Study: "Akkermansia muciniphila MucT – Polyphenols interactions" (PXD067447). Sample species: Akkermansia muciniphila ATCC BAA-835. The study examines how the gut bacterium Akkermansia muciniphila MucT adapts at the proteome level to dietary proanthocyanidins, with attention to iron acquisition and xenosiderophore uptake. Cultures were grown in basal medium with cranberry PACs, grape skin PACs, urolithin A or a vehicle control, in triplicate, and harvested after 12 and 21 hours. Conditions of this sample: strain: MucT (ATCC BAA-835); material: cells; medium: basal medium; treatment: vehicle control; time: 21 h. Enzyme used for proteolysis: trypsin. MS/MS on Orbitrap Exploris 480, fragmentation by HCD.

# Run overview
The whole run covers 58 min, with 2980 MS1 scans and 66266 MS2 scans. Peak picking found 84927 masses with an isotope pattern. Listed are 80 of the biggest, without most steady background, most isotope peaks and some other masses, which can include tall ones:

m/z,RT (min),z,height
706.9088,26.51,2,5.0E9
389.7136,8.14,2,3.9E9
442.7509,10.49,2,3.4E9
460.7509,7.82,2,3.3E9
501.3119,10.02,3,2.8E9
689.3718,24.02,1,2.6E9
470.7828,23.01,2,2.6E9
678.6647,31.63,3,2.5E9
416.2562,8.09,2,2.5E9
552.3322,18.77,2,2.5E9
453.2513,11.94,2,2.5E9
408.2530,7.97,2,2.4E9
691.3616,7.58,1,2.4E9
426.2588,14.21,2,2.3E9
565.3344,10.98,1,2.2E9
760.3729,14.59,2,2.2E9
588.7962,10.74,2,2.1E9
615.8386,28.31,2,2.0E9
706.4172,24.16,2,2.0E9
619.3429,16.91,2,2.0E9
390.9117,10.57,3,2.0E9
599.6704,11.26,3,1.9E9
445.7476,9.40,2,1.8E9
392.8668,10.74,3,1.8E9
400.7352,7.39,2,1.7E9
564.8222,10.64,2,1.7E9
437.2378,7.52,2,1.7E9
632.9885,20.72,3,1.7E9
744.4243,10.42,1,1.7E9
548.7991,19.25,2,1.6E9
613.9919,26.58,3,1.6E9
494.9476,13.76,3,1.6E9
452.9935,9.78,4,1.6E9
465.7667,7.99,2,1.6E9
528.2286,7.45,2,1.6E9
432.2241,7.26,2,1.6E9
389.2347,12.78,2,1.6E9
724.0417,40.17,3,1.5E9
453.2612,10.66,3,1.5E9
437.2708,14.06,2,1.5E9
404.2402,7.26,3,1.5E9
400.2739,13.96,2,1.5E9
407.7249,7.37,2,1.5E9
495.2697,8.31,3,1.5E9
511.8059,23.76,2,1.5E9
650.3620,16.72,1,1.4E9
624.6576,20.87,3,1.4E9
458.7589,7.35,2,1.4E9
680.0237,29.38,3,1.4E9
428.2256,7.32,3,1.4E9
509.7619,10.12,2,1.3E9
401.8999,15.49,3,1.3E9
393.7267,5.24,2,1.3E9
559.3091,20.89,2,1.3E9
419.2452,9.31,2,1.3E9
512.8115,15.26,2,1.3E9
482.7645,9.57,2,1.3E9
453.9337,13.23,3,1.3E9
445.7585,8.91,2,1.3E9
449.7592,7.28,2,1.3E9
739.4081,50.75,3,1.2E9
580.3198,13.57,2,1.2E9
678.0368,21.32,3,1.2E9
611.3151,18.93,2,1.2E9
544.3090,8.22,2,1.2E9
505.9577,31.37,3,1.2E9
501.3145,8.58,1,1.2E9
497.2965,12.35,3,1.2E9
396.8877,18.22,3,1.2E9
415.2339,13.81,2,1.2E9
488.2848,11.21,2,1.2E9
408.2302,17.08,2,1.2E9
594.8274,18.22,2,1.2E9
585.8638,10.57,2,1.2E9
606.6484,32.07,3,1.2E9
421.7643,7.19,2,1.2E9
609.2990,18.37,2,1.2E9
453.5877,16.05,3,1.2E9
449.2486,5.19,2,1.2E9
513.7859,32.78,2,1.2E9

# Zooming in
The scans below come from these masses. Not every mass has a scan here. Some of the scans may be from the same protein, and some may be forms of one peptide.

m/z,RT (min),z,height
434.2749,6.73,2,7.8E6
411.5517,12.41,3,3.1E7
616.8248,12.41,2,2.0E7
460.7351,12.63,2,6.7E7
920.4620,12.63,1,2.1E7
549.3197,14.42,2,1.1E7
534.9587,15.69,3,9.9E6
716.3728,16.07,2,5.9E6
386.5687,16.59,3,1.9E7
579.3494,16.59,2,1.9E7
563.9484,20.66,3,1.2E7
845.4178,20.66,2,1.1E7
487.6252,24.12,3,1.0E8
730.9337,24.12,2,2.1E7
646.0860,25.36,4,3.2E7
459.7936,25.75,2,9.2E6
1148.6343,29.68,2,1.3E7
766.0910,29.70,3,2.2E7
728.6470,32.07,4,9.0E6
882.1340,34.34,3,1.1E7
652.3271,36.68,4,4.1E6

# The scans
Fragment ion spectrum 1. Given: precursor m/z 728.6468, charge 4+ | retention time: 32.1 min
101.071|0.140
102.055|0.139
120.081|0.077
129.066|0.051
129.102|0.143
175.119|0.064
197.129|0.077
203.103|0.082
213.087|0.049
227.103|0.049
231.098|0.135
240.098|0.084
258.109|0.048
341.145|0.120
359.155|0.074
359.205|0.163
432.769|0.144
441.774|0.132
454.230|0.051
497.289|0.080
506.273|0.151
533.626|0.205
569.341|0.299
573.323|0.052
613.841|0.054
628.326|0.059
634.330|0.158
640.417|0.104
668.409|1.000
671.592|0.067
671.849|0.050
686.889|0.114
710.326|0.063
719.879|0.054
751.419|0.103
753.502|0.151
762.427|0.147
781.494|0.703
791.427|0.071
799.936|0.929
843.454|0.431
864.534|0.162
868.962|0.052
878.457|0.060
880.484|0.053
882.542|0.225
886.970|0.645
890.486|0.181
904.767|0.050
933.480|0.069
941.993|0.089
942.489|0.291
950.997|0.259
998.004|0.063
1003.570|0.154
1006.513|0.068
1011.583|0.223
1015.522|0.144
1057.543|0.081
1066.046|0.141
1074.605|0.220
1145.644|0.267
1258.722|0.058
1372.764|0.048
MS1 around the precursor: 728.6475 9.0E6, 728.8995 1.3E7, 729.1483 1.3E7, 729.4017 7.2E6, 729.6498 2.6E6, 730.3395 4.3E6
Putative IDs:
  IRDALVITEQSSPENLAALQKQFPSR (almost certain)
Fragment annotation:
101.071|0.140 immonium Q
102.055|0.139 immonium E
120.081|0.077 immonium F
129.066|0.051 ?
129.102|0.143 ?
175.119|0.064 y1+
197.129|0.077 ?
203.103|0.082 internal TE-CO
213.087|0.049 internal TE-H2O
227.103|0.049 internal PE
231.098|0.135 internal TE
240.098|0.084 internal EQ-H2O
258.109|0.048 internal EQ
341.145|0.120 internal PEN
359.155|0.074 internal TEQ
359.205|0.163 y3+
432.769|0.144 b8-H2O++
441.774|0.132 b8++
454.230|0.051 internal PENL
497.289|0.080 b9-H2O++
506.273|0.151 y4+
533.626|0.205 y14+++
569.341|0.299 b5+
573.323|0.052 y10++
613.841|0.054 b11++
628.326|0.059 ?
634.330|0.158 y5+
640.417|0.104 a6+
668.409|1.000 b6+
671.592|0.067 ?
671.849|0.050 ?
686.889|0.114 y12++
710.326|0.063 ?
719.879|0.054 ?
751.419|0.103 ?
753.502|0.151 a7+
762.427|0.147 y6+
781.494|0.703 b7+
791.427|0.071 y14-NH3++
799.936|0.929 y14++
843.454|0.431 y15++
864.534|0.162 b8-H2O+
868.962|0.052 ?
878.457|0.060 y16-NH3++
880.484|0.053 ?
882.542|0.225 b8+
886.970|0.645 y16++
890.486|0.181 y7+
904.767|0.050 ?
933.480|0.069 ?
941.993|0.089 y17-H2O++
942.489|0.291 y17-NH3++
950.997|0.259 y17++
998.004|0.063 ?
1003.570|0.154 y8+
1006.513|0.068 y18-H2O++
1011.583|0.223 b9+
1015.522|0.144 y18++
1057.543|0.081 ?
1066.046|0.141 y19++
1074.605|0.220 y9+
1145.644|0.267 y10+
1258.722|0.058 y11+
1372.764|0.048 y12+

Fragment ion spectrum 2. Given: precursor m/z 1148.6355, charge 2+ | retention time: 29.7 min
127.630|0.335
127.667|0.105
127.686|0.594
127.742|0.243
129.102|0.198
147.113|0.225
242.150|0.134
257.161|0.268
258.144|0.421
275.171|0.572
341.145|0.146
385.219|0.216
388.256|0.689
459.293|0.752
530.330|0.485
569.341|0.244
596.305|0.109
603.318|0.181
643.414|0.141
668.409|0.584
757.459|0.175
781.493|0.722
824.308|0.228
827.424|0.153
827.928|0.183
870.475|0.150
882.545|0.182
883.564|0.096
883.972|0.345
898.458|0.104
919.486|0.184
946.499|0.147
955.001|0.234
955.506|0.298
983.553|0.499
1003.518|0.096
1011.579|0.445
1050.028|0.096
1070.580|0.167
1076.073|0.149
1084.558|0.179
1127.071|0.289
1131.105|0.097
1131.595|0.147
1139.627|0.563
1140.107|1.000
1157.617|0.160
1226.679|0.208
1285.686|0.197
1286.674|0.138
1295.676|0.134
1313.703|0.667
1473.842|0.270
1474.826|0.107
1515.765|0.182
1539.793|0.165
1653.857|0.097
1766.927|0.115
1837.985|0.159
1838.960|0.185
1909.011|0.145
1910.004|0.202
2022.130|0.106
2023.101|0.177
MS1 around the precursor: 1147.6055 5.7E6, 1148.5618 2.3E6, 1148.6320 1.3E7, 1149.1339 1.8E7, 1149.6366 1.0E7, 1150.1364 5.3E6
Relative to scan 1, this peptide measures about 615.30 Da lighter. Shared peaks include scan 1's b5+, b6+, b7+, b8+ and b9+. Shifted by that mass: scan 1's y9+ to 459.293 (y4+ here), y10+ to 530.330 (y5+ here), y11+ to 643.414 (y6+ here), y12+ to 757.459 (y7+ here).
Putative IDs:
  IRDALVITEQSSPENLAALQK (almost certain)
Fragment annotation:
127.630|0.335 ?
127.667|0.105 ?
127.686|0.594 ?
127.742|0.243 ?
129.102|0.198 y1-H2O+
147.113|0.225 y1+
242.150|0.134 internal LQ
257.161|0.268 y2-H2O+
258.144|0.421 y2-NH3+
275.171|0.572 y2+
341.145|0.146 internal PEN
385.219|0.216 b3+
388.256|0.689 y3+
459.293|0.752 y4+
530.330|0.485 y5+
569.341|0.244 b5+
596.305|0.109 internal PENLAA
603.318|0.181 ?
643.414|0.141 y6+
668.409|0.584 b6+
757.459|0.175 y7+
781.493|0.722 b7+
824.308|0.228 ?
827.424|0.153 b15++
827.928|0.183 b15++ iso1
870.475|0.150 ?
882.545|0.182 b8+
883.564|0.096 ?
883.972|0.345 b16++
898.458|0.104 ?
919.486|0.184 b17++
946.499|0.147 b18-NH3++
955.001|0.234 b18++
955.506|0.298 b18++ iso1
983.553|0.499 y9+
1003.518|0.096 ?
1011.579|0.445 b9+
1050.028|0.096 ?
1070.580|0.167 y10+
1076.073|0.149 ?
1084.558|0.179 ?
1127.071|0.289 ?
1131.105|0.097 ?
1131.595|0.147 ?
1139.627|0.563 ?
1140.107|1.000 p-NH3++
1157.617|0.160 y11+
1226.679|0.208 b11+
1285.686|0.197 y12+
1286.674|0.138 ?
1295.676|0.134 ?
1313.703|0.667 b12+
1473.842|0.270 ?
1474.826|0.107 ?
1515.765|0.182 y14+
1539.793|0.165 b14+
1653.857|0.097 b15+
1766.927|0.115 b16+
1837.985|0.159 ?
1838.960|0.185 ?
1909.011|0.145 b18+
1910.004|0.202 b18+ iso1
2022.130|0.106 ?
2023.101|0.177 ?

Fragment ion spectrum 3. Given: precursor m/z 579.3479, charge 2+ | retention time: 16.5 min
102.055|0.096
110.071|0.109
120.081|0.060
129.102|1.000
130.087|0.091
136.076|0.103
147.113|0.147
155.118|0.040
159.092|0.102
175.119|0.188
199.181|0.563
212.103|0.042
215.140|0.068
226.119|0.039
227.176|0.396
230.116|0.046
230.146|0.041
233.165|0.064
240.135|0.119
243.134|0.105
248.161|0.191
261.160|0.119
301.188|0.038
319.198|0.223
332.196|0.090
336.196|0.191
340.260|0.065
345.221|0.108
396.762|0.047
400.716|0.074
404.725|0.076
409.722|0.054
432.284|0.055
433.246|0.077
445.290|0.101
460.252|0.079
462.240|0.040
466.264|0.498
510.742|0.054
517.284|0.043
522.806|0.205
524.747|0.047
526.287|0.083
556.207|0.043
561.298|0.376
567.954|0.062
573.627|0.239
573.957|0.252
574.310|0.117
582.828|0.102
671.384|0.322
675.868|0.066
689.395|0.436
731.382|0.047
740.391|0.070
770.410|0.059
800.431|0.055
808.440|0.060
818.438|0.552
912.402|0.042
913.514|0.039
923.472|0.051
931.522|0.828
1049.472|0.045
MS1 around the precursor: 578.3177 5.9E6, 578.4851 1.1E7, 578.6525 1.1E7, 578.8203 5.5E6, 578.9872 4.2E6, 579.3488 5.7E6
Putative IDs:
  LILEKTDVAR (almost certain)
Fragment annotation:
102.055|0.096 immonium E
110.071|0.109 ?
120.081|0.060 ?
129.102|1.000 ?
130.087|0.091 ?
136.076|0.103 ?
147.113|0.147 ?
155.118|0.040 ?
159.092|0.102 ?
175.119|0.188 y1+
199.181|0.563 a2+
212.103|0.042 ?
215.140|0.068 internal LE-CO
226.119|0.039 ?
227.176|0.396 b2+
230.116|0.046 ?
230.146|0.041 ?
233.165|0.064 ?
240.135|0.119 ?
243.134|0.105 internal LE
248.161|0.191 ?
261.160|0.119 ?
301.188|0.038 ?
319.198|0.223 ?
332.196|0.090 ?
336.196|0.191 y6-H2O++
340.260|0.065 b3+
345.221|0.108 y3+
396.762|0.047 ?
400.716|0.074 y7-H2O++
404.725|0.076 ?
409.722|0.054 y7++
432.284|0.055 ?
433.246|0.077 ?
445.290|0.101 ?
460.252|0.079 y4+
462.240|0.040 ?
466.264|0.498 y8++
510.742|0.054 ?
517.284|0.043 ?
522.806|0.205 y9++
524.747|0.047 ?
526.287|0.083 ?
556.207|0.043 ?
561.298|0.376 y5+
567.954|0.062 ?
573.627|0.239 ?
573.957|0.252 ?
574.310|0.117 ?
582.828|0.102 ?
671.384|0.322 y6-H2O+
675.868|0.066 ?
689.395|0.436 y6+
731.382|0.047 ?
740.391|0.070 ?
770.410|0.059 ?
800.431|0.055 y7-H2O+
808.440|0.060 ?
818.438|0.552 y7+
912.402|0.042 ?
913.514|0.039 y8-H2O+
923.472|0.051 ?
931.522|0.828 y8+
1049.472|0.045 ?

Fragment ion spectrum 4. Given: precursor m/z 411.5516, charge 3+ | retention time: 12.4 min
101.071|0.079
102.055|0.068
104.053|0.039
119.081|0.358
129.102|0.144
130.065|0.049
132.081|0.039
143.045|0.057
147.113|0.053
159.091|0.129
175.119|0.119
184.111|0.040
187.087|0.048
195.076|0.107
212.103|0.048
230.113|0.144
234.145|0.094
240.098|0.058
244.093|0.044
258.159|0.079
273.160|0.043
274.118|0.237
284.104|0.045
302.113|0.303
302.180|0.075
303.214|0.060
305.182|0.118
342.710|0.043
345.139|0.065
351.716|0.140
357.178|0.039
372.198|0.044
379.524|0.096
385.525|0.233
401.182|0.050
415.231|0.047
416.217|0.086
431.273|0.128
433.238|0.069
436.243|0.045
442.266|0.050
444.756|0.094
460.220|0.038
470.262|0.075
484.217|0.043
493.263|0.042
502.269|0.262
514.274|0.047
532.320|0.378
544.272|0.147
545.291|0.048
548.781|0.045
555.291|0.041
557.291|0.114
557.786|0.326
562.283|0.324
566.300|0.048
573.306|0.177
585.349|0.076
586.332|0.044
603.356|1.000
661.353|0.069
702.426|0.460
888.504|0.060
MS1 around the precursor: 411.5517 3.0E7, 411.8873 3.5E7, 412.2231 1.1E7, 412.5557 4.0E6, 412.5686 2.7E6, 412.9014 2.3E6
Putative IDs:
  TQDWVATQKR (almost certain)
Fragment annotation:
101.071|0.079 immonium Q
102.055|0.068 ?
104.053|0.039 ?
119.081|0.358 ?
129.102|0.144 ?
130.065|0.049 ?
132.081|0.039 ?
143.045|0.057 ?
147.113|0.053 ?
159.091|0.129 immonium W
175.119|0.119 y1+
184.111|0.040 ?
187.087|0.048 ?
195.076|0.107 ?
212.103|0.048 b2-H2O+
230.113|0.144 b2+
234.145|0.094 ?
240.098|0.058 ?
244.093|0.044 internal QD
258.159|0.079 ?
273.160|0.043 ?
274.118|0.237 internal DW-CO
284.104|0.045 ?
302.113|0.303 internal DW
302.180|0.075 y5++
303.214|0.060 y2+
305.182|0.118 ?
342.710|0.043 y6-H2O++
345.139|0.065 b3+
351.716|0.140 y6++
357.178|0.039 ?
372.198|0.044 ?
379.524|0.096 ?
385.525|0.233 ?
401.182|0.050 internal DWV
415.231|0.047 ?
416.217|0.086 ?
431.273|0.128 y3+
433.238|0.069 ?
436.243|0.045 y7-NH3++
442.266|0.050 ?
444.756|0.094 y7++
460.220|0.038 ?
470.262|0.075 ?
484.217|0.043 ?
493.263|0.042 y8-H2O++
502.269|0.262 y8++
514.274|0.047 ?
532.320|0.378 y4+
544.272|0.147 ?
545.291|0.048 ?
548.781|0.045 ?
555.291|0.041 ?
557.291|0.114 y9-H2O++
557.786|0.326 y9-NH3++
562.283|0.324 ?
566.300|0.048 y9++
573.306|0.177 ?
585.349|0.076 y5-H2O+
586.332|0.044 y5-NH3+
603.356|1.000 y5+
661.353|0.069 ?
702.426|0.460 y6+
888.504|0.060 y7+

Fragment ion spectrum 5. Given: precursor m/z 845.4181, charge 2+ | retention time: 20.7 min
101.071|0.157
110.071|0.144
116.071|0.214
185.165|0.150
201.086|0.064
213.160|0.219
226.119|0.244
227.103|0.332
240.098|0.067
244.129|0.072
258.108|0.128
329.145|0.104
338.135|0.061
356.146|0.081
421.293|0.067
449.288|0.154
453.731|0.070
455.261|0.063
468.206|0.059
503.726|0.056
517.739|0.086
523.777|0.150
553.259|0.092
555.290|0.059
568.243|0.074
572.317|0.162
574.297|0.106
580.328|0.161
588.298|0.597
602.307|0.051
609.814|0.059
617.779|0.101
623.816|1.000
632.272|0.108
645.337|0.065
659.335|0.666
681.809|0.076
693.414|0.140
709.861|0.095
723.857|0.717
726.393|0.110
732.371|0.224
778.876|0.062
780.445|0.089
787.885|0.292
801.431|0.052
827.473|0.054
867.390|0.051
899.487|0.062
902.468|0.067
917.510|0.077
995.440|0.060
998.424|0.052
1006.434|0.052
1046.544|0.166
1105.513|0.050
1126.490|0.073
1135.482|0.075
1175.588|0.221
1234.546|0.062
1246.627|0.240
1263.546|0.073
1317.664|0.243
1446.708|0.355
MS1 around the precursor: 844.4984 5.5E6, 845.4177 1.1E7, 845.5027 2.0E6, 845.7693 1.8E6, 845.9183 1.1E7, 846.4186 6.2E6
Putative IDs:
  VIVHMLSHEEAAEQP (almost certain)
Fragment annotation:
101.071|0.157 immonium Q
110.071|0.144 immonium H
116.071|0.214 y1+
185.165|0.150 a2+
201.086|0.064 internal EA
213.160|0.219 b2+
226.119|0.244 y2-H2O+
227.103|0.332 y2-NH3+
240.098|0.067 internal EQ-H2O
244.129|0.072 y2+
258.108|0.128 internal EQ
329.145|0.104 internal AEQ
338.135|0.061 ?
356.146|0.081 y3-NH3+
421.293|0.067 a4+
449.288|0.154 b4+
453.731|0.070 ?
455.261|0.063 ?
468.206|0.059 ?
503.726|0.056 ?
517.739|0.086 ?
523.777|0.150 b9++
553.259|0.092 ?
555.290|0.059 ?
568.243|0.074 ?
572.317|0.162 ?
574.297|0.106 ?
580.328|0.161 b5+
588.298|0.597 b10++
602.307|0.051 ?
609.814|0.059 ?
617.779|0.101 ?
623.816|1.000 b11++
632.272|0.108 ?
645.337|0.065 ?
659.335|0.666 b12++
681.809|0.076 ?
693.414|0.140 b6+
709.861|0.095 ?
723.857|0.717 b13++
726.393|0.110 ?
732.371|0.224 ?
778.876|0.062 b14-H2O++
780.445|0.089 b7+
787.885|0.292 b14++
801.431|0.052 ?
827.473|0.054 ?
867.390|0.051 ?
899.487|0.062 b8-H2O+
902.468|0.067 ?
917.510|0.077 b8+
995.440|0.060 ?
998.424|0.052 ?
1006.434|0.052 ?
1046.544|0.166 b9+
1105.513|0.050 ?
1126.490|0.073 ?
1135.482|0.075 ?
1175.588|0.221 b10+
1234.546|0.062 ?
1246.627|0.240 b11+
1263.546|0.073 ?
1317.664|0.243 b12+
1446.708|0.355 b13+

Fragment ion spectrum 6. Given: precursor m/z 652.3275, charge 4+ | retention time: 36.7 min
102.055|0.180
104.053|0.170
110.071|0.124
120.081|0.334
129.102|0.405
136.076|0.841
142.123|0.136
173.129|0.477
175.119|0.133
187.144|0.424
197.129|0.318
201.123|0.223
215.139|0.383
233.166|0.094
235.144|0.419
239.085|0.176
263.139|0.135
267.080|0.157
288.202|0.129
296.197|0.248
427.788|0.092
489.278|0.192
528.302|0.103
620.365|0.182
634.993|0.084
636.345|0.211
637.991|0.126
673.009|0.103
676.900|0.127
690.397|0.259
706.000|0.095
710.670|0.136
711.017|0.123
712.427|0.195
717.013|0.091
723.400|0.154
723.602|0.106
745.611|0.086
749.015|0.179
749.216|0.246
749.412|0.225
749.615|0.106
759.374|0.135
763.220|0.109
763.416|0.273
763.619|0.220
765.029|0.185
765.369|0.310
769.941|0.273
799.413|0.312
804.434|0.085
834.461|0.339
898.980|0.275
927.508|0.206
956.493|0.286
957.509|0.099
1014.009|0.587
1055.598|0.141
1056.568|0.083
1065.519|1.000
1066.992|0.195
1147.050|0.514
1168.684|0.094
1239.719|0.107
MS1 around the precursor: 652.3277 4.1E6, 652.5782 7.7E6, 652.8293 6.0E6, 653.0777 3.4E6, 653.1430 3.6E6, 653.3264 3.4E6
Putative IDs:
  ITVYCDDEEDALALKKYFGGTVR (almost certain)
Fragment annotation:
102.055|0.180 immonium E
104.053|0.170 ?
110.071|0.124 ?
120.081|0.334 immonium F
129.102|0.405 ?
136.076|0.841 immonium Y
142.123|0.136 ?
173.129|0.477 internal TV-CO
175.119|0.133 y1+
187.144|0.424 a2+
197.129|0.318 b2-H2O+
201.123|0.223 internal TV
215.139|0.383 b2+
233.166|0.094 ?
235.144|0.419 internal VY-CO
239.085|0.176 internal YC-CO
263.139|0.135 internal VY
267.080|0.157 internal YC
288.202|0.129 ?
296.197|0.248 b3-H2O+
427.788|0.092 ?
489.278|0.192 y5+
528.302|0.103 y9++
620.365|0.182 y11++
634.993|0.084 ?
636.345|0.211 y6+
637.991|0.126 y17+++
673.009|0.103 ?
676.900|0.127 y12++
690.397|0.259 ?
706.000|0.095 ?
710.670|0.136 y19+++
711.017|0.123 ?
712.427|0.195 y13++
717.013|0.091 ?
723.400|0.154 ?
723.602|0.106 ?
745.611|0.086 ?
749.015|0.179 ?
749.216|0.246 ?
749.412|0.225 ?
749.615|0.106 ?
759.374|0.135 ?
763.220|0.109 ?
763.416|0.273 ?
763.619|0.220 ?
765.029|0.185 y20+++
765.369|0.310 y20+++ iso1
769.941|0.273 y14++
799.413|0.312 y7+
804.434|0.085 ?
834.461|0.339 y15++
898.980|0.275 y16++
927.508|0.206 y8+
956.493|0.286 y17++
957.509|0.099 ?
1014.009|0.587 y18++
1055.598|0.141 y9+
1056.568|0.083 ?
1065.519|1.000 y19++
1066.992|0.195 ?
1147.050|0.514 y20++
1168.684|0.094 y10+
1239.719|0.107 y11+

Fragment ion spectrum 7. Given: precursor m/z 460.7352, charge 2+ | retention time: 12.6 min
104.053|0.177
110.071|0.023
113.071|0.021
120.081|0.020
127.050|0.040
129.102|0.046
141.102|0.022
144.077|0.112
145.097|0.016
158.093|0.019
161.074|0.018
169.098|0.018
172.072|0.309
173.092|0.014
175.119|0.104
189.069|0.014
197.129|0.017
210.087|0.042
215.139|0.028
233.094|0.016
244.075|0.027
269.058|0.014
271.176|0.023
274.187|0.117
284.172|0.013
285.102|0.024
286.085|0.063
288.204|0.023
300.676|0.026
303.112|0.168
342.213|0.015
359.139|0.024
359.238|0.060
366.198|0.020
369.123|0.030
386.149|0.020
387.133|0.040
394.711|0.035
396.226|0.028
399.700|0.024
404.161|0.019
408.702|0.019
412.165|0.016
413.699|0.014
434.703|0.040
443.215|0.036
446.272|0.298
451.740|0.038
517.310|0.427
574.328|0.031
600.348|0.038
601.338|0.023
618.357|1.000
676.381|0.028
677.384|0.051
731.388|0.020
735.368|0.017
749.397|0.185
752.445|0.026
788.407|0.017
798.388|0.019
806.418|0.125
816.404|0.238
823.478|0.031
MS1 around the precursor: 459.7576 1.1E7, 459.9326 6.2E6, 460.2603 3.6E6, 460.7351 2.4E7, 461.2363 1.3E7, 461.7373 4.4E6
Putative IDs:
  NGMTASAIR (almost certain)
Fragment annotation:
104.053|0.177 immonium M
110.071|0.023 ?
113.071|0.021 ?
120.081|0.020 ?
127.050|0.040 ?
129.102|0.046 ?
141.102|0.022 ?
144.077|0.112 a2+
145.097|0.016 internal TA-CO
158.093|0.019 y1-NH3+
161.074|0.018 internal GM-CO
169.098|0.018 ?
172.072|0.309 b2+
173.092|0.014 internal TA
175.119|0.104 y1+
189.069|0.014 internal GM
197.129|0.017 ?
210.087|0.042 ?
215.139|0.028 ?
233.094|0.016 internal MT
244.075|0.027 ?
269.058|0.014 ?
271.176|0.023 y2-NH3+
274.187|0.117 ?
284.172|0.013 ?
285.102|0.024 b3-H2O+
286.085|0.063 b3-NH3+
288.204|0.023 y2+
300.676|0.026 y6-H2O++
303.112|0.168 b3+
342.213|0.015 y3-NH3+
359.139|0.024 ?
359.238|0.060 y3+
366.198|0.020 y7-H2O++
369.123|0.030 ?
386.149|0.020 b4-H2O+
387.133|0.040 b4-NH3+
394.711|0.035 y8-H2O++
396.226|0.028 ?
399.700|0.024 ?
404.161|0.019 b4+
408.702|0.019 ?
412.165|0.016 ?
413.699|0.014 ?
434.703|0.040 ?
443.215|0.036 ?
446.272|0.298 y4+
451.740|0.038 ?
517.310|0.427 y5+
574.328|0.031 ?
600.348|0.038 y6-H2O+
601.338|0.023 ?
618.357|1.000 y6+
676.381|0.028 ?
677.384|0.051 ?
731.388|0.020 y7-H2O+
735.368|0.017 ?
749.397|0.185 y7+
752.445|0.026 ?
788.407|0.017 y8-H2O+
798.388|0.019 ?
806.418|0.125 y8+
816.404|0.238 ?
823.478|0.031 ?

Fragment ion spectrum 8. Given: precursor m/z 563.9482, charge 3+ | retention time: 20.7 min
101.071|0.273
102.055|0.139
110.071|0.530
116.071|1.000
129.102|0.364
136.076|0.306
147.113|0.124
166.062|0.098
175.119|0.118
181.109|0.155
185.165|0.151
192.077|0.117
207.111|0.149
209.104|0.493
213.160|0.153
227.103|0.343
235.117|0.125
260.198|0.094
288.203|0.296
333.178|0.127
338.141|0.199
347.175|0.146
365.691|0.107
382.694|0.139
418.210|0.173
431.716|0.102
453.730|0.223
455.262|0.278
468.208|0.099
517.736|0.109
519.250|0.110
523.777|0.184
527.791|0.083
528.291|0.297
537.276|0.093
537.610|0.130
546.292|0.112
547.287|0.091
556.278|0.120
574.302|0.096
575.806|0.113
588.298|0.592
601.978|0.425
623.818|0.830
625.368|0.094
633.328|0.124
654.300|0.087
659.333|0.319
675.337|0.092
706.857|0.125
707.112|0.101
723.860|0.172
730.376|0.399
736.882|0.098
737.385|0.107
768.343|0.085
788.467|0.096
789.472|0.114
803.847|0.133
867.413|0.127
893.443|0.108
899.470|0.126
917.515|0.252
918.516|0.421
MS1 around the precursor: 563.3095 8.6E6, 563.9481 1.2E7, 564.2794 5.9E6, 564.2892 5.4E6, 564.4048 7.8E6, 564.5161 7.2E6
Same neutral mass as scan 5, at another charge and at about the same time. The peaks in common include scan 5's b2+, b8+, b9++, b10++, b11++, b12++, b13++ and y1+.
Putative IDs:
  VIVHMLSHEEAAEQP (almost certain)
Fragment annotation:
101.071|0.273 immonium Q
102.055|0.139 immonium E
110.071|0.530 immonium H
116.071|1.000 y1+
129.102|0.364 ?
136.076|0.306 ?
147.113|0.124 ?
166.062|0.098 ?
175.119|0.118 ?
181.109|0.155 ?
185.165|0.151 a2+
192.077|0.117 ?
207.111|0.149 ?
209.104|0.493 ?
213.160|0.153 b2+
227.103|0.343 y2-NH3+
235.117|0.125 ?
260.198|0.094 ?
288.203|0.296 ?
333.178|0.127 ?
338.141|0.199 ?
347.175|0.146 ?
365.691|0.107 ?
382.694|0.139 ?
418.210|0.173 ?
431.716|0.102 ?
453.730|0.223 ?
455.262|0.278 ?
468.208|0.099 ?
517.736|0.109 ?
519.250|0.110 ?
523.777|0.184 b9++
527.791|0.083 ?
528.291|0.297 ?
537.276|0.093 ?
537.610|0.130 ?
546.292|0.112 ?
547.287|0.091 ?
556.278|0.120 ?
574.302|0.096 ?
575.806|0.113 ?
588.298|0.592 b10++
601.978|0.425 ?
623.818|0.830 b11++
625.368|0.094 ?
633.328|0.124 ?
654.300|0.087 ?
659.333|0.319 b12++
675.337|0.092 ?
706.857|0.125 ?
707.112|0.101 ?
723.860|0.172 b13++
730.376|0.399 ?
736.882|0.098 ?
737.385|0.107 ?
768.343|0.085 ?
788.467|0.096 ?
789.472|0.114 ?
803.847|0.133 ?
867.413|0.127 ?
893.443|0.108 ?
899.470|0.126 ?
917.515|0.252 b8+
918.516|0.421 ?

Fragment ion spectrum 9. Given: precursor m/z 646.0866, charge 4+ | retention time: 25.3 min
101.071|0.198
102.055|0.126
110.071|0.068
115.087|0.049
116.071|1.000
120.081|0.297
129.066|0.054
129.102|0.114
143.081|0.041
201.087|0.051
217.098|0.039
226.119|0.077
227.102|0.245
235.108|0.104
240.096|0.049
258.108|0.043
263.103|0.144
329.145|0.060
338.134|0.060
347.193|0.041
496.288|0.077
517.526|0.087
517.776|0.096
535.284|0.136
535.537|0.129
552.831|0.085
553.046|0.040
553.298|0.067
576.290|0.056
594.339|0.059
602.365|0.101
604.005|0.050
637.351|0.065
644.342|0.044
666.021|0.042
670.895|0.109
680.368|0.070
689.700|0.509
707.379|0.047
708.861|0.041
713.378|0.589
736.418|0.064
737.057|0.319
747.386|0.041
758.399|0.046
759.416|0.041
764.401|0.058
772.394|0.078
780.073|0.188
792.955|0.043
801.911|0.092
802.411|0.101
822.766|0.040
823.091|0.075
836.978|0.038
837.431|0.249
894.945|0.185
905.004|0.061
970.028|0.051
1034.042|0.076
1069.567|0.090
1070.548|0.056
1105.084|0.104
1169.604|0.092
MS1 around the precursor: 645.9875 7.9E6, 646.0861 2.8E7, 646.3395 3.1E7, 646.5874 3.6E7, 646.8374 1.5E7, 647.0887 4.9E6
Putative IDs:
  AAGEKHGIKVIVHMLSHEEAAEQP (about even)
  AAGEKHGLKVIVHMLSHEEAAEQP (about even)
Leucine and isoleucine cannot be told apart here.
Fragment annotation for the leading candidate:
101.071|0.198 immonium Q
102.055|0.126 immonium E
110.071|0.068 immonium H
115.087|0.049 a2+
116.071|1.000 y1+
120.081|0.297 ?
129.066|0.054 internal AG
129.102|0.114 ?
143.081|0.041 b2+
201.087|0.051 internal EA
217.098|0.039 ?
226.119|0.077 y2-H2O+
227.102|0.245 y2-NH3+
235.108|0.104 ?
240.096|0.049 internal EQ-H2O
258.108|0.043 internal EQ
263.103|0.144 ?
329.145|0.060 b4+
338.134|0.060 ?
347.193|0.041 ?
496.288|0.077 b10++
517.526|0.087 ?
517.776|0.096 ?
535.284|0.136 ?
535.537|0.129 ?
552.831|0.085 b11++
553.046|0.040 ?
553.298|0.067 ?
576.290|0.056 b6-H2O+
594.339|0.059 ?
602.365|0.101 b12++
604.005|0.050 ?
637.351|0.065 ?
644.342|0.044 y17+++
666.021|0.042 ?
670.895|0.109 b13++
680.368|0.070 ?
689.700|0.509 b19+++
707.379|0.047 ?
708.861|0.041 ?
713.378|0.589 b20+++
736.418|0.064 b14++
737.057|0.319 b21+++
747.386|0.041 b8-NH3+
758.399|0.046 ?
759.416|0.041 ?
764.401|0.058 b8+
772.394|0.078 ?
780.073|0.188 b22+++
792.955|0.043 b15++
801.911|0.092 ?
802.411|0.101 ?
822.766|0.040 b23+++
823.091|0.075 ?
836.978|0.038 ?
837.431|0.249 y23+++
894.945|0.185 ?
905.004|0.061 b17++
970.028|0.051 ?
1034.042|0.076 b19++
1069.567|0.090 b20++
1070.548|0.056 ?
1105.084|0.104 b21++
1169.604|0.092 b22++

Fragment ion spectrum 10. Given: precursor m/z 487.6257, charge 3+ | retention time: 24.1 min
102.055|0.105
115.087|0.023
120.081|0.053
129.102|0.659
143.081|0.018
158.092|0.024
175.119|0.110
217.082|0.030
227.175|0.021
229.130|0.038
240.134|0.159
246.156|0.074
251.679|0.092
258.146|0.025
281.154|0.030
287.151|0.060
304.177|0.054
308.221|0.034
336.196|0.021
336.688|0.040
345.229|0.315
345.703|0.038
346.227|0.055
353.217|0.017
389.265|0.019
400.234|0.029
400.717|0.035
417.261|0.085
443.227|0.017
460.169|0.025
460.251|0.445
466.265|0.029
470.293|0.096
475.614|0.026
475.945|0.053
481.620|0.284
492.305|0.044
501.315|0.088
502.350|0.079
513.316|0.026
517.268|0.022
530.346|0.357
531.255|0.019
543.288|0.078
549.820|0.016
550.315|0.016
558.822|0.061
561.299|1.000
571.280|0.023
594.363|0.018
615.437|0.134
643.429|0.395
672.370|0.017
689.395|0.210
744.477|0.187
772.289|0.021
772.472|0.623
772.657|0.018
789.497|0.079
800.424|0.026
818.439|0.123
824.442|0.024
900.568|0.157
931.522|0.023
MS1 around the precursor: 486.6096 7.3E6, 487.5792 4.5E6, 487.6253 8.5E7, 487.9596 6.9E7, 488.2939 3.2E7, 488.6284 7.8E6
Compared with scan 3, this peptide measures about 303.17 Da heavier. The peaks in common include that scan's y1+, y3+, y4+, y5+, y6+, y7+, y8+ and y8++. Moved by the same mass: that scan's b2+ to 530.346 (b4+ here), b3+ to 643.429 (b5+ here).
Putative IDs:
  FRLILEKTDVAR (almost certain)
Fragment annotation:
102.055|0.105 immonium E
115.087|0.023 ?
120.081|0.053 immonium F
129.102|0.659 ?
143.081|0.018 ?
158.092|0.024 y1-NH3+
175.119|0.110 y1+
217.082|0.030 internal TD
227.175|0.021 internal LI
229.130|0.038 y2-NH3+
240.134|0.159 internal EK-H2O
246.156|0.074 y2+
251.679|0.092 ?
258.146|0.025 internal EK
281.154|0.030 y5++
287.151|0.060 b2-NH3+
304.177|0.054 b2+
308.221|0.034 ?
336.196|0.021 y6-H2O++
336.688|0.040 y6-NH3++
345.229|0.315 y3+
345.703|0.038 ?
346.227|0.055 ?
353.217|0.017 ?
389.265|0.019 a3+
400.234|0.029 b3-NH3+
400.717|0.035 y7-H2O++
417.261|0.085 b3+
443.227|0.017 y4-NH3+
460.169|0.025 ?
460.251|0.445 y4+
466.265|0.029 y8++
470.293|0.096 ?
475.614|0.026 ?
475.945|0.053 ?
481.620|0.284 p-H2O+++
492.305|0.044 b8-H2O++
501.315|0.088 b8++
502.350|0.079 a4+
513.316|0.026 b4-NH3+
517.268|0.022 ?
530.346|0.357 b4+
531.255|0.019 ?
543.288|0.078 y5-H2O+
549.820|0.016 b9-H2O++
550.315|0.016 b9-NH3++
558.822|0.061 b9++
561.299|1.000 y5+
571.280|0.023 ?
594.363|0.018 ?
615.437|0.134 a5+
643.429|0.395 b5+
672.370|0.017 y6-NH3+
689.395|0.210 y6+
744.477|0.187 a6+
772.289|0.021 ?
772.472|0.623 b6+
772.657|0.018 ?
789.497|0.079 ?
800.424|0.026 y7-H2O+
818.439|0.123 y7+
824.442|0.024 ?
900.568|0.157 b7+
931.522|0.023 y8+

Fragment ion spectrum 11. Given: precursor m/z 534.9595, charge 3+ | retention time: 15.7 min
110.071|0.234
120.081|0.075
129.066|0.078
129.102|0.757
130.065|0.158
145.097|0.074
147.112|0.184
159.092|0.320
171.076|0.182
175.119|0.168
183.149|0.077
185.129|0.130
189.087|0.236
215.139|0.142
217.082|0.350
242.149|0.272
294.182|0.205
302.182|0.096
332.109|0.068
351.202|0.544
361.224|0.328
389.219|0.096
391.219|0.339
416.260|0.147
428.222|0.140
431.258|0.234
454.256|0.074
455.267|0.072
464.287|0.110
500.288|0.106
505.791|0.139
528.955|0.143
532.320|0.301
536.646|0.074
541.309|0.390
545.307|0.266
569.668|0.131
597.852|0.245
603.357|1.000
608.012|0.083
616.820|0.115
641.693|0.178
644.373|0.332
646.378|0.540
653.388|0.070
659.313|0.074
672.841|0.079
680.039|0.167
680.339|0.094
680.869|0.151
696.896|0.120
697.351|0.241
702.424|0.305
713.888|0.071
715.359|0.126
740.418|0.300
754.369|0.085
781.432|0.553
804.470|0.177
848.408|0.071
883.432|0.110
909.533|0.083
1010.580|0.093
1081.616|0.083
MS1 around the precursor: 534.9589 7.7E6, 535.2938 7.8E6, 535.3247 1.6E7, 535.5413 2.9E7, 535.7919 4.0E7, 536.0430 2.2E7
Against scan 4, this peptide measures about 370.22 Da heavier. The peaks in common include scan 4's y1+, y4+, y5+, y5++ and y6+. Shifted by that mass: scan 4's b3+ to 715.359 (b6+ here).
Putative IDs:
  EIKTQDWVATQKR (almost certain)
Fragment annotation:
110.071|0.234 ?
120.081|0.075 ?
129.066|0.078 ?
129.102|0.757 ?
130.065|0.158 ?
145.097|0.074 ?
147.112|0.184 ?
159.092|0.320 immonium W
171.076|0.182 ?
175.119|0.168 y1+
183.149|0.077 ?
185.129|0.130 ?
189.087|0.236 ?
215.139|0.142 a2+
217.082|0.350 ?
242.149|0.272 ?
294.182|0.205 ?
302.182|0.096 y5++
332.109|0.068 ?
351.202|0.544 ?
361.224|0.328 ?
389.219|0.096 ?
391.219|0.339 ?
416.260|0.147 ?
428.222|0.140 ?
431.258|0.234 ?
454.256|0.074 ?
455.267|0.072 ?
464.287|0.110 ?
500.288|0.106 ?
505.791|0.139 ?
528.955|0.143 p-H2O+++
532.320|0.301 y4+
536.646|0.074 ?
541.309|0.390 ?
545.307|0.266 ?
569.668|0.131 ?
597.852|0.245 ?
603.357|1.000 y5+
608.012|0.083 ?
616.820|0.115 y10++
641.693|0.178 ?
644.373|0.332 ?
646.378|0.540 ?
653.388|0.070 ?
659.313|0.074 ?
672.841|0.079 ?
680.039|0.167 ?
680.339|0.094 ?
680.869|0.151 y11++
696.896|0.120 ?
697.351|0.241 b6-H2O+
702.424|0.305 y6+
713.888|0.071 ?
715.359|0.126 b6+
740.418|0.300 ?
754.369|0.085 ?
781.432|0.553 ?
804.470|0.177 ?
848.408|0.071 ?
883.432|0.110 b7-H2O+
909.533|0.083 ?
1010.580|0.093 ?
1081.616|0.083 ?
Further peaks fit a co-eluting peptide: TDTDVKSTPLATKHVELGAR/4 at m/z 535.54, with 217.082: b2+, 416.260: y4+, 545.307: y5+, 644.373: y6+, 781.432: y7+, 1081.616: y10+

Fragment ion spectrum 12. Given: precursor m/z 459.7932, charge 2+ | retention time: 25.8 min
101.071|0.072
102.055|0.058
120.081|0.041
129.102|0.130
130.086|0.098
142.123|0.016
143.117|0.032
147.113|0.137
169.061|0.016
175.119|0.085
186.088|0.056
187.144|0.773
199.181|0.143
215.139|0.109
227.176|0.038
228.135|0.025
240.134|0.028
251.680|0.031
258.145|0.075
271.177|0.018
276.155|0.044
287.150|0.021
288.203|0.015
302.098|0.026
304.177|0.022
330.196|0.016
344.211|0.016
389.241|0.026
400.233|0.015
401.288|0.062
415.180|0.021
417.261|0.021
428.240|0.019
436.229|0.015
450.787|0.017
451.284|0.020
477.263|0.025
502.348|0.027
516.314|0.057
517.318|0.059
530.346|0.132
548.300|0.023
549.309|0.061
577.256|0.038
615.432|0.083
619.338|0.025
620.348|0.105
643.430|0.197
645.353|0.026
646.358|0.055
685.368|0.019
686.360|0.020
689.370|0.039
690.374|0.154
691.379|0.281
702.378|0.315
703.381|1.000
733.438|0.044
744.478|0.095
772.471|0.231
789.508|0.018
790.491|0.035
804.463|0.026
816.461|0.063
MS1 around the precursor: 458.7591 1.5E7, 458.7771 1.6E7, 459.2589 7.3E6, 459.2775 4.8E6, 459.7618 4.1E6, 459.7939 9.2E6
Relative to scan 10, this peptide measures about 542.28 Da lighter. Shared peaks include scan 10's b2+, b3+, b4+, b5+ and b6+. Shifted by that mass: that scan's y6+ to 147.113 (y1+ here), y7+ to 276.155 (y2+ here), y8+ to 389.241 (y3+ here).
Putative IDs:
  FRLILEK (almost certain)
Fragment annotation:
101.071|0.072 ?
102.055|0.058 immonium E
120.081|0.041 immonium F
129.102|0.130 y1-H2O+
130.086|0.098 y1-NH3+
142.123|0.016 ?
143.117|0.032 ?
147.113|0.137 y1+
169.061|0.016 ?
175.119|0.085 ?
186.088|0.056 ?
187.144|0.773 ?
199.181|0.143 ?
215.139|0.109 ?
227.176|0.038 ?
228.135|0.025 ?
240.134|0.028 ?
251.680|0.031 ?
258.145|0.075 y2-H2O+
271.177|0.018 ?
276.155|0.044 y2+
287.150|0.021 b2-NH3+
288.203|0.015 ?
302.098|0.026 ?
304.177|0.022 b2+
330.196|0.016 ?
344.211|0.016 ?
389.241|0.026 y3+
400.233|0.015 b3-NH3+
401.288|0.062 ?
415.180|0.021 ?
417.261|0.021 b3+
428.240|0.019 ?
436.229|0.015 ?
450.787|0.017 p-H2O++
451.284|0.020 p-NH3++
477.263|0.025 ?
502.348|0.027 a4+
516.314|0.057 ?
517.318|0.059 ?
530.346|0.132 b4+
548.300|0.023 ?
549.309|0.061 ?
577.256|0.038 ?
615.432|0.083 a5+
619.338|0.025 ?
620.348|0.105 ?
643.430|0.197 b5+
645.353|0.026 ?
646.358|0.055 ?
685.368|0.019 ?
686.360|0.020 ?
689.370|0.039 ?
690.374|0.154 ?
691.379|0.281 ?
702.378|0.315 ?
703.381|1.000 ?
733.438|0.044 ?
744.478|0.095 a6+
772.471|0.231 b6+
789.508|0.018 ?
790.491|0.035 ?
804.463|0.026 ?
816.461|0.063 ?
Further peaks fit a co-eluting peptide: TLGEDILR/2 at m/z 458.76, with 175.119: y1+, 215.139: b2+, 288.203: y2+, 401.288: y3+, 516.314: y4+, 645.353: y5+, 702.378: y6+

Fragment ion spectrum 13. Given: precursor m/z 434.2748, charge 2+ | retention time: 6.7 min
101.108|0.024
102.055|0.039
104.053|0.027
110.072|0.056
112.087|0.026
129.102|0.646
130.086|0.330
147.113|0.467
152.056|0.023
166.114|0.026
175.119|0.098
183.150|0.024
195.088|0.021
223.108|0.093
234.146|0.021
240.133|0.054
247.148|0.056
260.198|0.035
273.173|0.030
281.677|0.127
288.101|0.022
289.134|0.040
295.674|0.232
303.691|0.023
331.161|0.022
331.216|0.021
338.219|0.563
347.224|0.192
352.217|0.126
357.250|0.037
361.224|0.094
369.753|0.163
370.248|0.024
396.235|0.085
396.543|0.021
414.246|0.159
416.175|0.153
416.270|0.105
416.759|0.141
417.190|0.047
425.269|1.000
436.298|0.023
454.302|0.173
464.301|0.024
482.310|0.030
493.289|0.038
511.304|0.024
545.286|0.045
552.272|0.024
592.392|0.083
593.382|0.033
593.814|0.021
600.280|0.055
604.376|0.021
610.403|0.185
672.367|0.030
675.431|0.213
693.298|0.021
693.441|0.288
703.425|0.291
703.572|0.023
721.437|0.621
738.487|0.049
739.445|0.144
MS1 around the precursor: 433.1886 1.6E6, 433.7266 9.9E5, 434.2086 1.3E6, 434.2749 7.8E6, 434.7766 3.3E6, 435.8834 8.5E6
Putative IDs:
  EKRPPLK (almost certain)
Fragment annotation:
101.108|0.024 immonium K
102.055|0.039 a1+
104.053|0.027 ?
110.072|0.056 ?
112.087|0.026 immonium R-NH3
129.102|0.646 y1-H2O+
130.086|0.330 y1-NH3+
147.113|0.467 y1+
152.056|0.023 ?
166.114|0.026 ?
175.119|0.098 ?
183.150|0.024 ?
195.088|0.021 ?
223.108|0.093 ?
234.146|0.021 ?
240.133|0.054 b2-H2O+
247.148|0.056 b4-H2O++
260.198|0.035 y2+
273.173|0.030 ?
281.677|0.127 ?
288.101|0.022 ?
289.134|0.040 ?
295.674|0.232 b5-H2O++
303.691|0.023 ?
331.161|0.022 ?
331.216|0.021 ?
338.219|0.563 ?
347.224|0.192 ?
352.217|0.126 b6-H2O++
357.250|0.037 y3+
361.224|0.094 b6++
369.753|0.163 y6++
370.248|0.024 ?
396.235|0.085 b3-H2O+
396.543|0.021 ?
414.246|0.159 b3+
416.175|0.153 ?
416.270|0.105 ?
416.759|0.141 ?
417.190|0.047 ?
425.269|1.000 p-H2O++
436.298|0.023 ?
454.302|0.173 y4+
464.301|0.024 internal RPPL
482.310|0.030 ?
493.289|0.038 b4-H2O+
511.304|0.024 b4+
545.286|0.045 ?
552.272|0.024 ?
592.392|0.083 ?
593.382|0.033 y5-NH3+
593.814|0.021 ?
600.280|0.055 ?
604.376|0.021 ?
610.403|0.185 y5+
672.367|0.030 ?
675.431|0.213 ?
693.298|0.021 ?
693.441|0.288 a6+
703.425|0.291 b6-H2O+
703.572|0.023 ?
721.437|0.621 b6+
738.487|0.049 ?
739.445|0.144 ?

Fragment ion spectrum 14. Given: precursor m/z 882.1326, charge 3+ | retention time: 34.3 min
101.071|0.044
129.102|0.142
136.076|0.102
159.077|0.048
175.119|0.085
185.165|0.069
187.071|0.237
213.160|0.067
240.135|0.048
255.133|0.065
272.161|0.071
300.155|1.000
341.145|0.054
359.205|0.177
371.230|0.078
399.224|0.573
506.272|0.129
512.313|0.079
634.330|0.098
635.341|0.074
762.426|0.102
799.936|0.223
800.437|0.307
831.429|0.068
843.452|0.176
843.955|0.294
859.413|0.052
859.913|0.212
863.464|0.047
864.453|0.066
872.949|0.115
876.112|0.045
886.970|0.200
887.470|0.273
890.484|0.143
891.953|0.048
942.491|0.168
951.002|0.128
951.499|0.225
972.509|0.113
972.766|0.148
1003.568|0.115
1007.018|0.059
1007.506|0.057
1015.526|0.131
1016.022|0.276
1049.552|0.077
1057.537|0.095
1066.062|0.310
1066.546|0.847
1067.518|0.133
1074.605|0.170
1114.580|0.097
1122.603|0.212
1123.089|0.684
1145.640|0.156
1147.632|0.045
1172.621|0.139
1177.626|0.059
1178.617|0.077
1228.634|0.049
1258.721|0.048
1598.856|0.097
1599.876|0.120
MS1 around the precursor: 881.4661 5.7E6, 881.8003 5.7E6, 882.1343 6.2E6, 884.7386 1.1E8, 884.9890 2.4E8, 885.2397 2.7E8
Putative IDs:
  DALVITEQ(+0.98)SSPENLAALQKQFPSR via the M+1 peak (more likely than not)
  DALVITEQSSPENLAALQKQFPSR via the M+2 peak (less likely)
Deamidation and a 13C precursor both add about 1 Da.
Fragment annotation for the leading candidate:
101.071|0.044 immonium Q
129.102|0.142 ?
136.076|0.102 ?
159.077|0.048 a2+
175.119|0.085 y1+
185.165|0.069 internal LV-CO
187.071|0.237 b2+
213.160|0.067 internal LV
240.135|0.048 ?
255.133|0.065 ?
272.161|0.071 a3+
300.155|1.000 b3+
341.145|0.054 internal PEN
359.205|0.177 y3+
371.230|0.078 a4+
399.224|0.573 b4+
506.272|0.129 y4+
512.313|0.079 b5+
634.330|0.098 y5+
635.341|0.074 ?
762.426|0.102 y6+
799.936|0.223 y14++
800.437|0.307 y14++ iso1
831.429|0.068 ?
843.452|0.176 y15++
843.955|0.294 y15++ iso1
859.413|0.052 ?
859.913|0.212 ?
863.464|0.047 ?
864.453|0.066 ?
872.949|0.115 ?
876.112|0.045 p-NH3+++
886.970|0.200 y16++
887.470|0.273 y16++ iso1
890.484|0.143 y7+
891.953|0.048 ?
942.491|0.168 y17-H2O++
951.002|0.128 ?
951.499|0.225 y17++
972.509|0.113 ?
972.766|0.148 ?
1003.568|0.115 y8+
1007.018|0.059 y18-H2O++
1007.506|0.057 y18-NH3++
1015.526|0.131 ?
1016.022|0.276 y18++
1049.552|0.077 ?
1057.537|0.095 y19-H2O++
1066.062|0.310 ?
1066.546|0.847 y19++
1067.518|0.133 ?
1074.605|0.170 y9+
1114.580|0.097 ?
1122.603|0.212 ?
1123.089|0.684 y20++
1145.640|0.156 y10+
1147.632|0.045 ?
1172.621|0.139 y21++
1177.626|0.059 ?
1178.617|0.077 ?
1228.634|0.049 ?
1258.721|0.048 y11+
1598.856|0.097 y14+
1599.876|0.120 ?

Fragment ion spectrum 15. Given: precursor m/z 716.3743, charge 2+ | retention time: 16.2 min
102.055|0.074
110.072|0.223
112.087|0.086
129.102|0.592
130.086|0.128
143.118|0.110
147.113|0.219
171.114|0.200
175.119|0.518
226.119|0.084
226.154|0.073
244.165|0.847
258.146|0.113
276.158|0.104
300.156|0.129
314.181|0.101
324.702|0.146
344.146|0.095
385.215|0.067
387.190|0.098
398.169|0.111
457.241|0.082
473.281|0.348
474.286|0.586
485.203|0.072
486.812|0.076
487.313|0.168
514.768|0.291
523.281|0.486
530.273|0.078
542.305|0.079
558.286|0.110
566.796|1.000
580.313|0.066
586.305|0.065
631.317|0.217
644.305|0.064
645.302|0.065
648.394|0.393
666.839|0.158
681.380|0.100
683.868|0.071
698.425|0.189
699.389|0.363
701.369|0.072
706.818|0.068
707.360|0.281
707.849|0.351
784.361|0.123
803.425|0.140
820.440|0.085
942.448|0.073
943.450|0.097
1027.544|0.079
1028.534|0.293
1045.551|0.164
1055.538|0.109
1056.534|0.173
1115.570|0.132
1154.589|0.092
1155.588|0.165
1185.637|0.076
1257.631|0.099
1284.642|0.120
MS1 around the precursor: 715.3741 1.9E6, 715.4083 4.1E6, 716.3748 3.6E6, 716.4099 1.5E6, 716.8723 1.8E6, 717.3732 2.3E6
Putative IDs:
  VAESPQGDAVRFR (almost certain)
Fragment annotation:
102.055|0.074 immonium E
110.072|0.223 ?
112.087|0.086 immonium R-NH3
129.102|0.592 ?
130.086|0.128 ?
143.118|0.110 a2+
147.113|0.219 ?
171.114|0.200 b2+
175.119|0.518 y1+
226.119|0.084 internal PQ
226.154|0.073 ?
244.165|0.847 ?
258.146|0.113 ?
276.158|0.104 ?
300.156|0.129 b3+
314.181|0.101 ?
324.702|0.146 ?
344.146|0.095 ?
385.215|0.067 ?
387.190|0.098 b4+
398.169|0.111 internal PQGD
457.241|0.082 ?
473.281|0.348 ?
474.286|0.586 internal AVRF
485.203|0.072 ?
486.812|0.076 ?
487.313|0.168 ?
514.768|0.291 y9-NH3++
523.281|0.486 y9++
530.273|0.078 ?
542.305|0.079 ?
558.286|0.110 y10-NH3++
566.796|1.000 y10++
580.313|0.066 ?
586.305|0.065 ?
631.317|0.217 y11++
644.305|0.064 ?
645.302|0.065 ?
648.394|0.393 y5+
666.839|0.158 y12++
681.380|0.100 ?
683.868|0.071 ?
698.425|0.189 ?
699.389|0.363 ?
701.369|0.072 ?
706.818|0.068 ?
707.360|0.281 p-H2O++
707.849|0.351 p-NH3++
784.361|0.123 b8+
803.425|0.140 y7-NH3+
820.440|0.085 y7+
942.448|0.073 ?
943.450|0.097 ?
1027.544|0.079 y9-H2O+
1028.534|0.293 y9-NH3+
1045.551|0.164 y9+
1055.538|0.109 ?
1056.534|0.173 ?
1115.570|0.132 y10-NH3+
1154.589|0.092 ?
1155.588|0.165 ?
1185.637|0.076 ?
1257.631|0.099 b12+
1284.642|0.120 ?

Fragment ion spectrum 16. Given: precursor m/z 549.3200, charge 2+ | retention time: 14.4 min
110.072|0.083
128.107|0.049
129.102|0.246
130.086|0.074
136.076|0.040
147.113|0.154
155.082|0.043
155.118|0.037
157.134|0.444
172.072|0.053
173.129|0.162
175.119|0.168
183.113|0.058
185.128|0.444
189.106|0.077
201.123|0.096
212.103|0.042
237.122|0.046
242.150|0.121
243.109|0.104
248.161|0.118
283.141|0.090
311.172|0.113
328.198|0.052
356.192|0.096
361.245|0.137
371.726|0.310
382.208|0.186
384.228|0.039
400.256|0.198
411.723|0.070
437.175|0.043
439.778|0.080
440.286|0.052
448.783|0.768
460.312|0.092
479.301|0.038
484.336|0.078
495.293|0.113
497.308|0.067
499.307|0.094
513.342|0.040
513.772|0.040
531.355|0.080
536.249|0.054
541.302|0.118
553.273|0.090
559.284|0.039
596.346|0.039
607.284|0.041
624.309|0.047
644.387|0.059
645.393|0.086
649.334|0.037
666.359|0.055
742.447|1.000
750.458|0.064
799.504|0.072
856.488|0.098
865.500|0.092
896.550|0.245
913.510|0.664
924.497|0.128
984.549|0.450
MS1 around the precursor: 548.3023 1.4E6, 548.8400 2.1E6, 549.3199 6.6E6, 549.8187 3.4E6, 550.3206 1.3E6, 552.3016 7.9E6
Putative IDs:
  IAGNPNAVITK (almost certain)
Fragment annotation:
110.072|0.083 ?
128.107|0.049 ?
129.102|0.246 y1-H2O+
130.086|0.074 y1-NH3+
136.076|0.040 ?
147.113|0.154 y1+
155.082|0.043 ?
155.118|0.037 ?
157.134|0.444 a2+
172.072|0.053 internal GN
173.129|0.162 ?
175.119|0.168 ?
183.113|0.058 ?
185.128|0.444 b2+
189.106|0.077 ?
201.123|0.096 ?
212.103|0.042 internal NP
237.122|0.046 ?
242.150|0.121 b3+
243.109|0.104 internal AGN
248.161|0.118 y2+
283.141|0.090 internal PNA
311.172|0.113 ?
328.198|0.052 a4+
356.192|0.096 b4+
361.245|0.137 y3+
371.726|0.310 y7++
382.208|0.186 internal PNAV
384.228|0.039 ?
400.256|0.198 ?
411.723|0.070 ?
437.175|0.043 ?
439.778|0.080 ?
440.286|0.052 ?
448.783|0.768 ?
460.312|0.092 y4+
479.301|0.038 ?
484.336|0.078 ?
495.293|0.113 internal PNAVI
497.308|0.067 ?
499.307|0.094 ?
513.342|0.040 y5-H2O+
513.772|0.040 ?
531.355|0.080 y5+
536.249|0.054 ?
541.302|0.118 ?
553.273|0.090 ?
559.284|0.039 ?
596.346|0.039 ?
607.284|0.041 ?
624.309|0.047 ?
644.387|0.059 ?
645.393|0.086 y6+
649.334|0.037 ?
666.359|0.055 ?
742.447|1.000 y7+
750.458|0.064 ?
799.504|0.072 ?
856.488|0.098 y8+
865.500|0.092 ?
896.550|0.245 ?
913.510|0.664 y9+
924.497|0.128 ?
984.549|0.450 y10+

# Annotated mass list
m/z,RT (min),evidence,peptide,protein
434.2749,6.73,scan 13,EKRPPLK,Ribosomal L11 methyltransferase (B2ULZ5)
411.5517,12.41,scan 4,TQDWVATQKR,Ribosomal L11 methyltransferase (B2ULZ5)
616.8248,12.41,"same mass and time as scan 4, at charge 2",TQDWVATQKR,Ribosomal L11 methyltransferase (B2ULZ5)
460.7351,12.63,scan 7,NGMTASAIR,KH domain protein (B2UN27)
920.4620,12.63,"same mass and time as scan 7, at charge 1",NGMTASAIR,KH domain protein (B2UN27)
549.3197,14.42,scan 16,IAGNPNAVITK,Ribosomal L11 methyltransferase (B2ULZ5)
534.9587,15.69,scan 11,EIKTQDWVATQKR,Ribosomal L11 methyltransferase (B2ULZ5)
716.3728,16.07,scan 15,VAESPQGDAVRFR,KH domain protein (B2UN27)
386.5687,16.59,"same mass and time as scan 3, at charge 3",LILEKTDVAR,KH domain protein (B2UN27)
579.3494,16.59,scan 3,LILEKTDVAR,KH domain protein (B2UN27)
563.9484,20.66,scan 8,VIVHMLSHEEAAEQP,KH domain protein (B2UN27)
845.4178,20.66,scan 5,VIVHMLSHEEAAEQP,KH domain protein (B2UN27)
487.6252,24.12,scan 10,FRLILEKTDVAR,KH domain protein (B2UN27)
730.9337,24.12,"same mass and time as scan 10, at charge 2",FRLILEKTDVAR,KH domain protein (B2UN27)
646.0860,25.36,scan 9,AAGEKHGIKVIVHMLSHEEAAEQP (I or L uncertain),KH domain protein (B2UN27)
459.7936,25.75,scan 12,FRLILEK,KH domain protein (B2UN27)
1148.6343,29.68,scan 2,IRDALVITEQSSPENLAALQK,Ribosomal L11 methyltransferase (B2ULZ5)
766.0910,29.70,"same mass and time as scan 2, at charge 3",IRDALVITEQSSPENLAALQK,Ribosomal L11 methyltransferase (B2ULZ5)
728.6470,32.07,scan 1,IRDALVITEQSSPENLAALQKQFPSR,Ribosomal L11 methyltransferase (B2ULZ5)
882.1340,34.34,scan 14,DALVITEQ(+0.98)SSPENLAALQKQFPSR via the M+1 peak (uncertain),Ribosomal L11 methyltransferase (B2ULZ5)
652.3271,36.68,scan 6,ITVYCDDEEDALALKKYFGGTVR,Ribosomal L11 methyltransferase (B2ULZ5)

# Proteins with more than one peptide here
- Scans 1, 2, 4, 6, 11, 13, 14 and 16: 8 peptides of Ribosomal L11 methyltransferase (Amuc_1619, B2ULZ5). These scans cover residues 21-31 and 40-108 of its 286 residues.
- Scans 3, 5, 7, 8, 9, 10, 12 and 15: 7 peptides of KH domain protein (Amuc_1820, B2UN27). These scans cover residues 30-52, 57-65 and 70-93 of its 93 residues.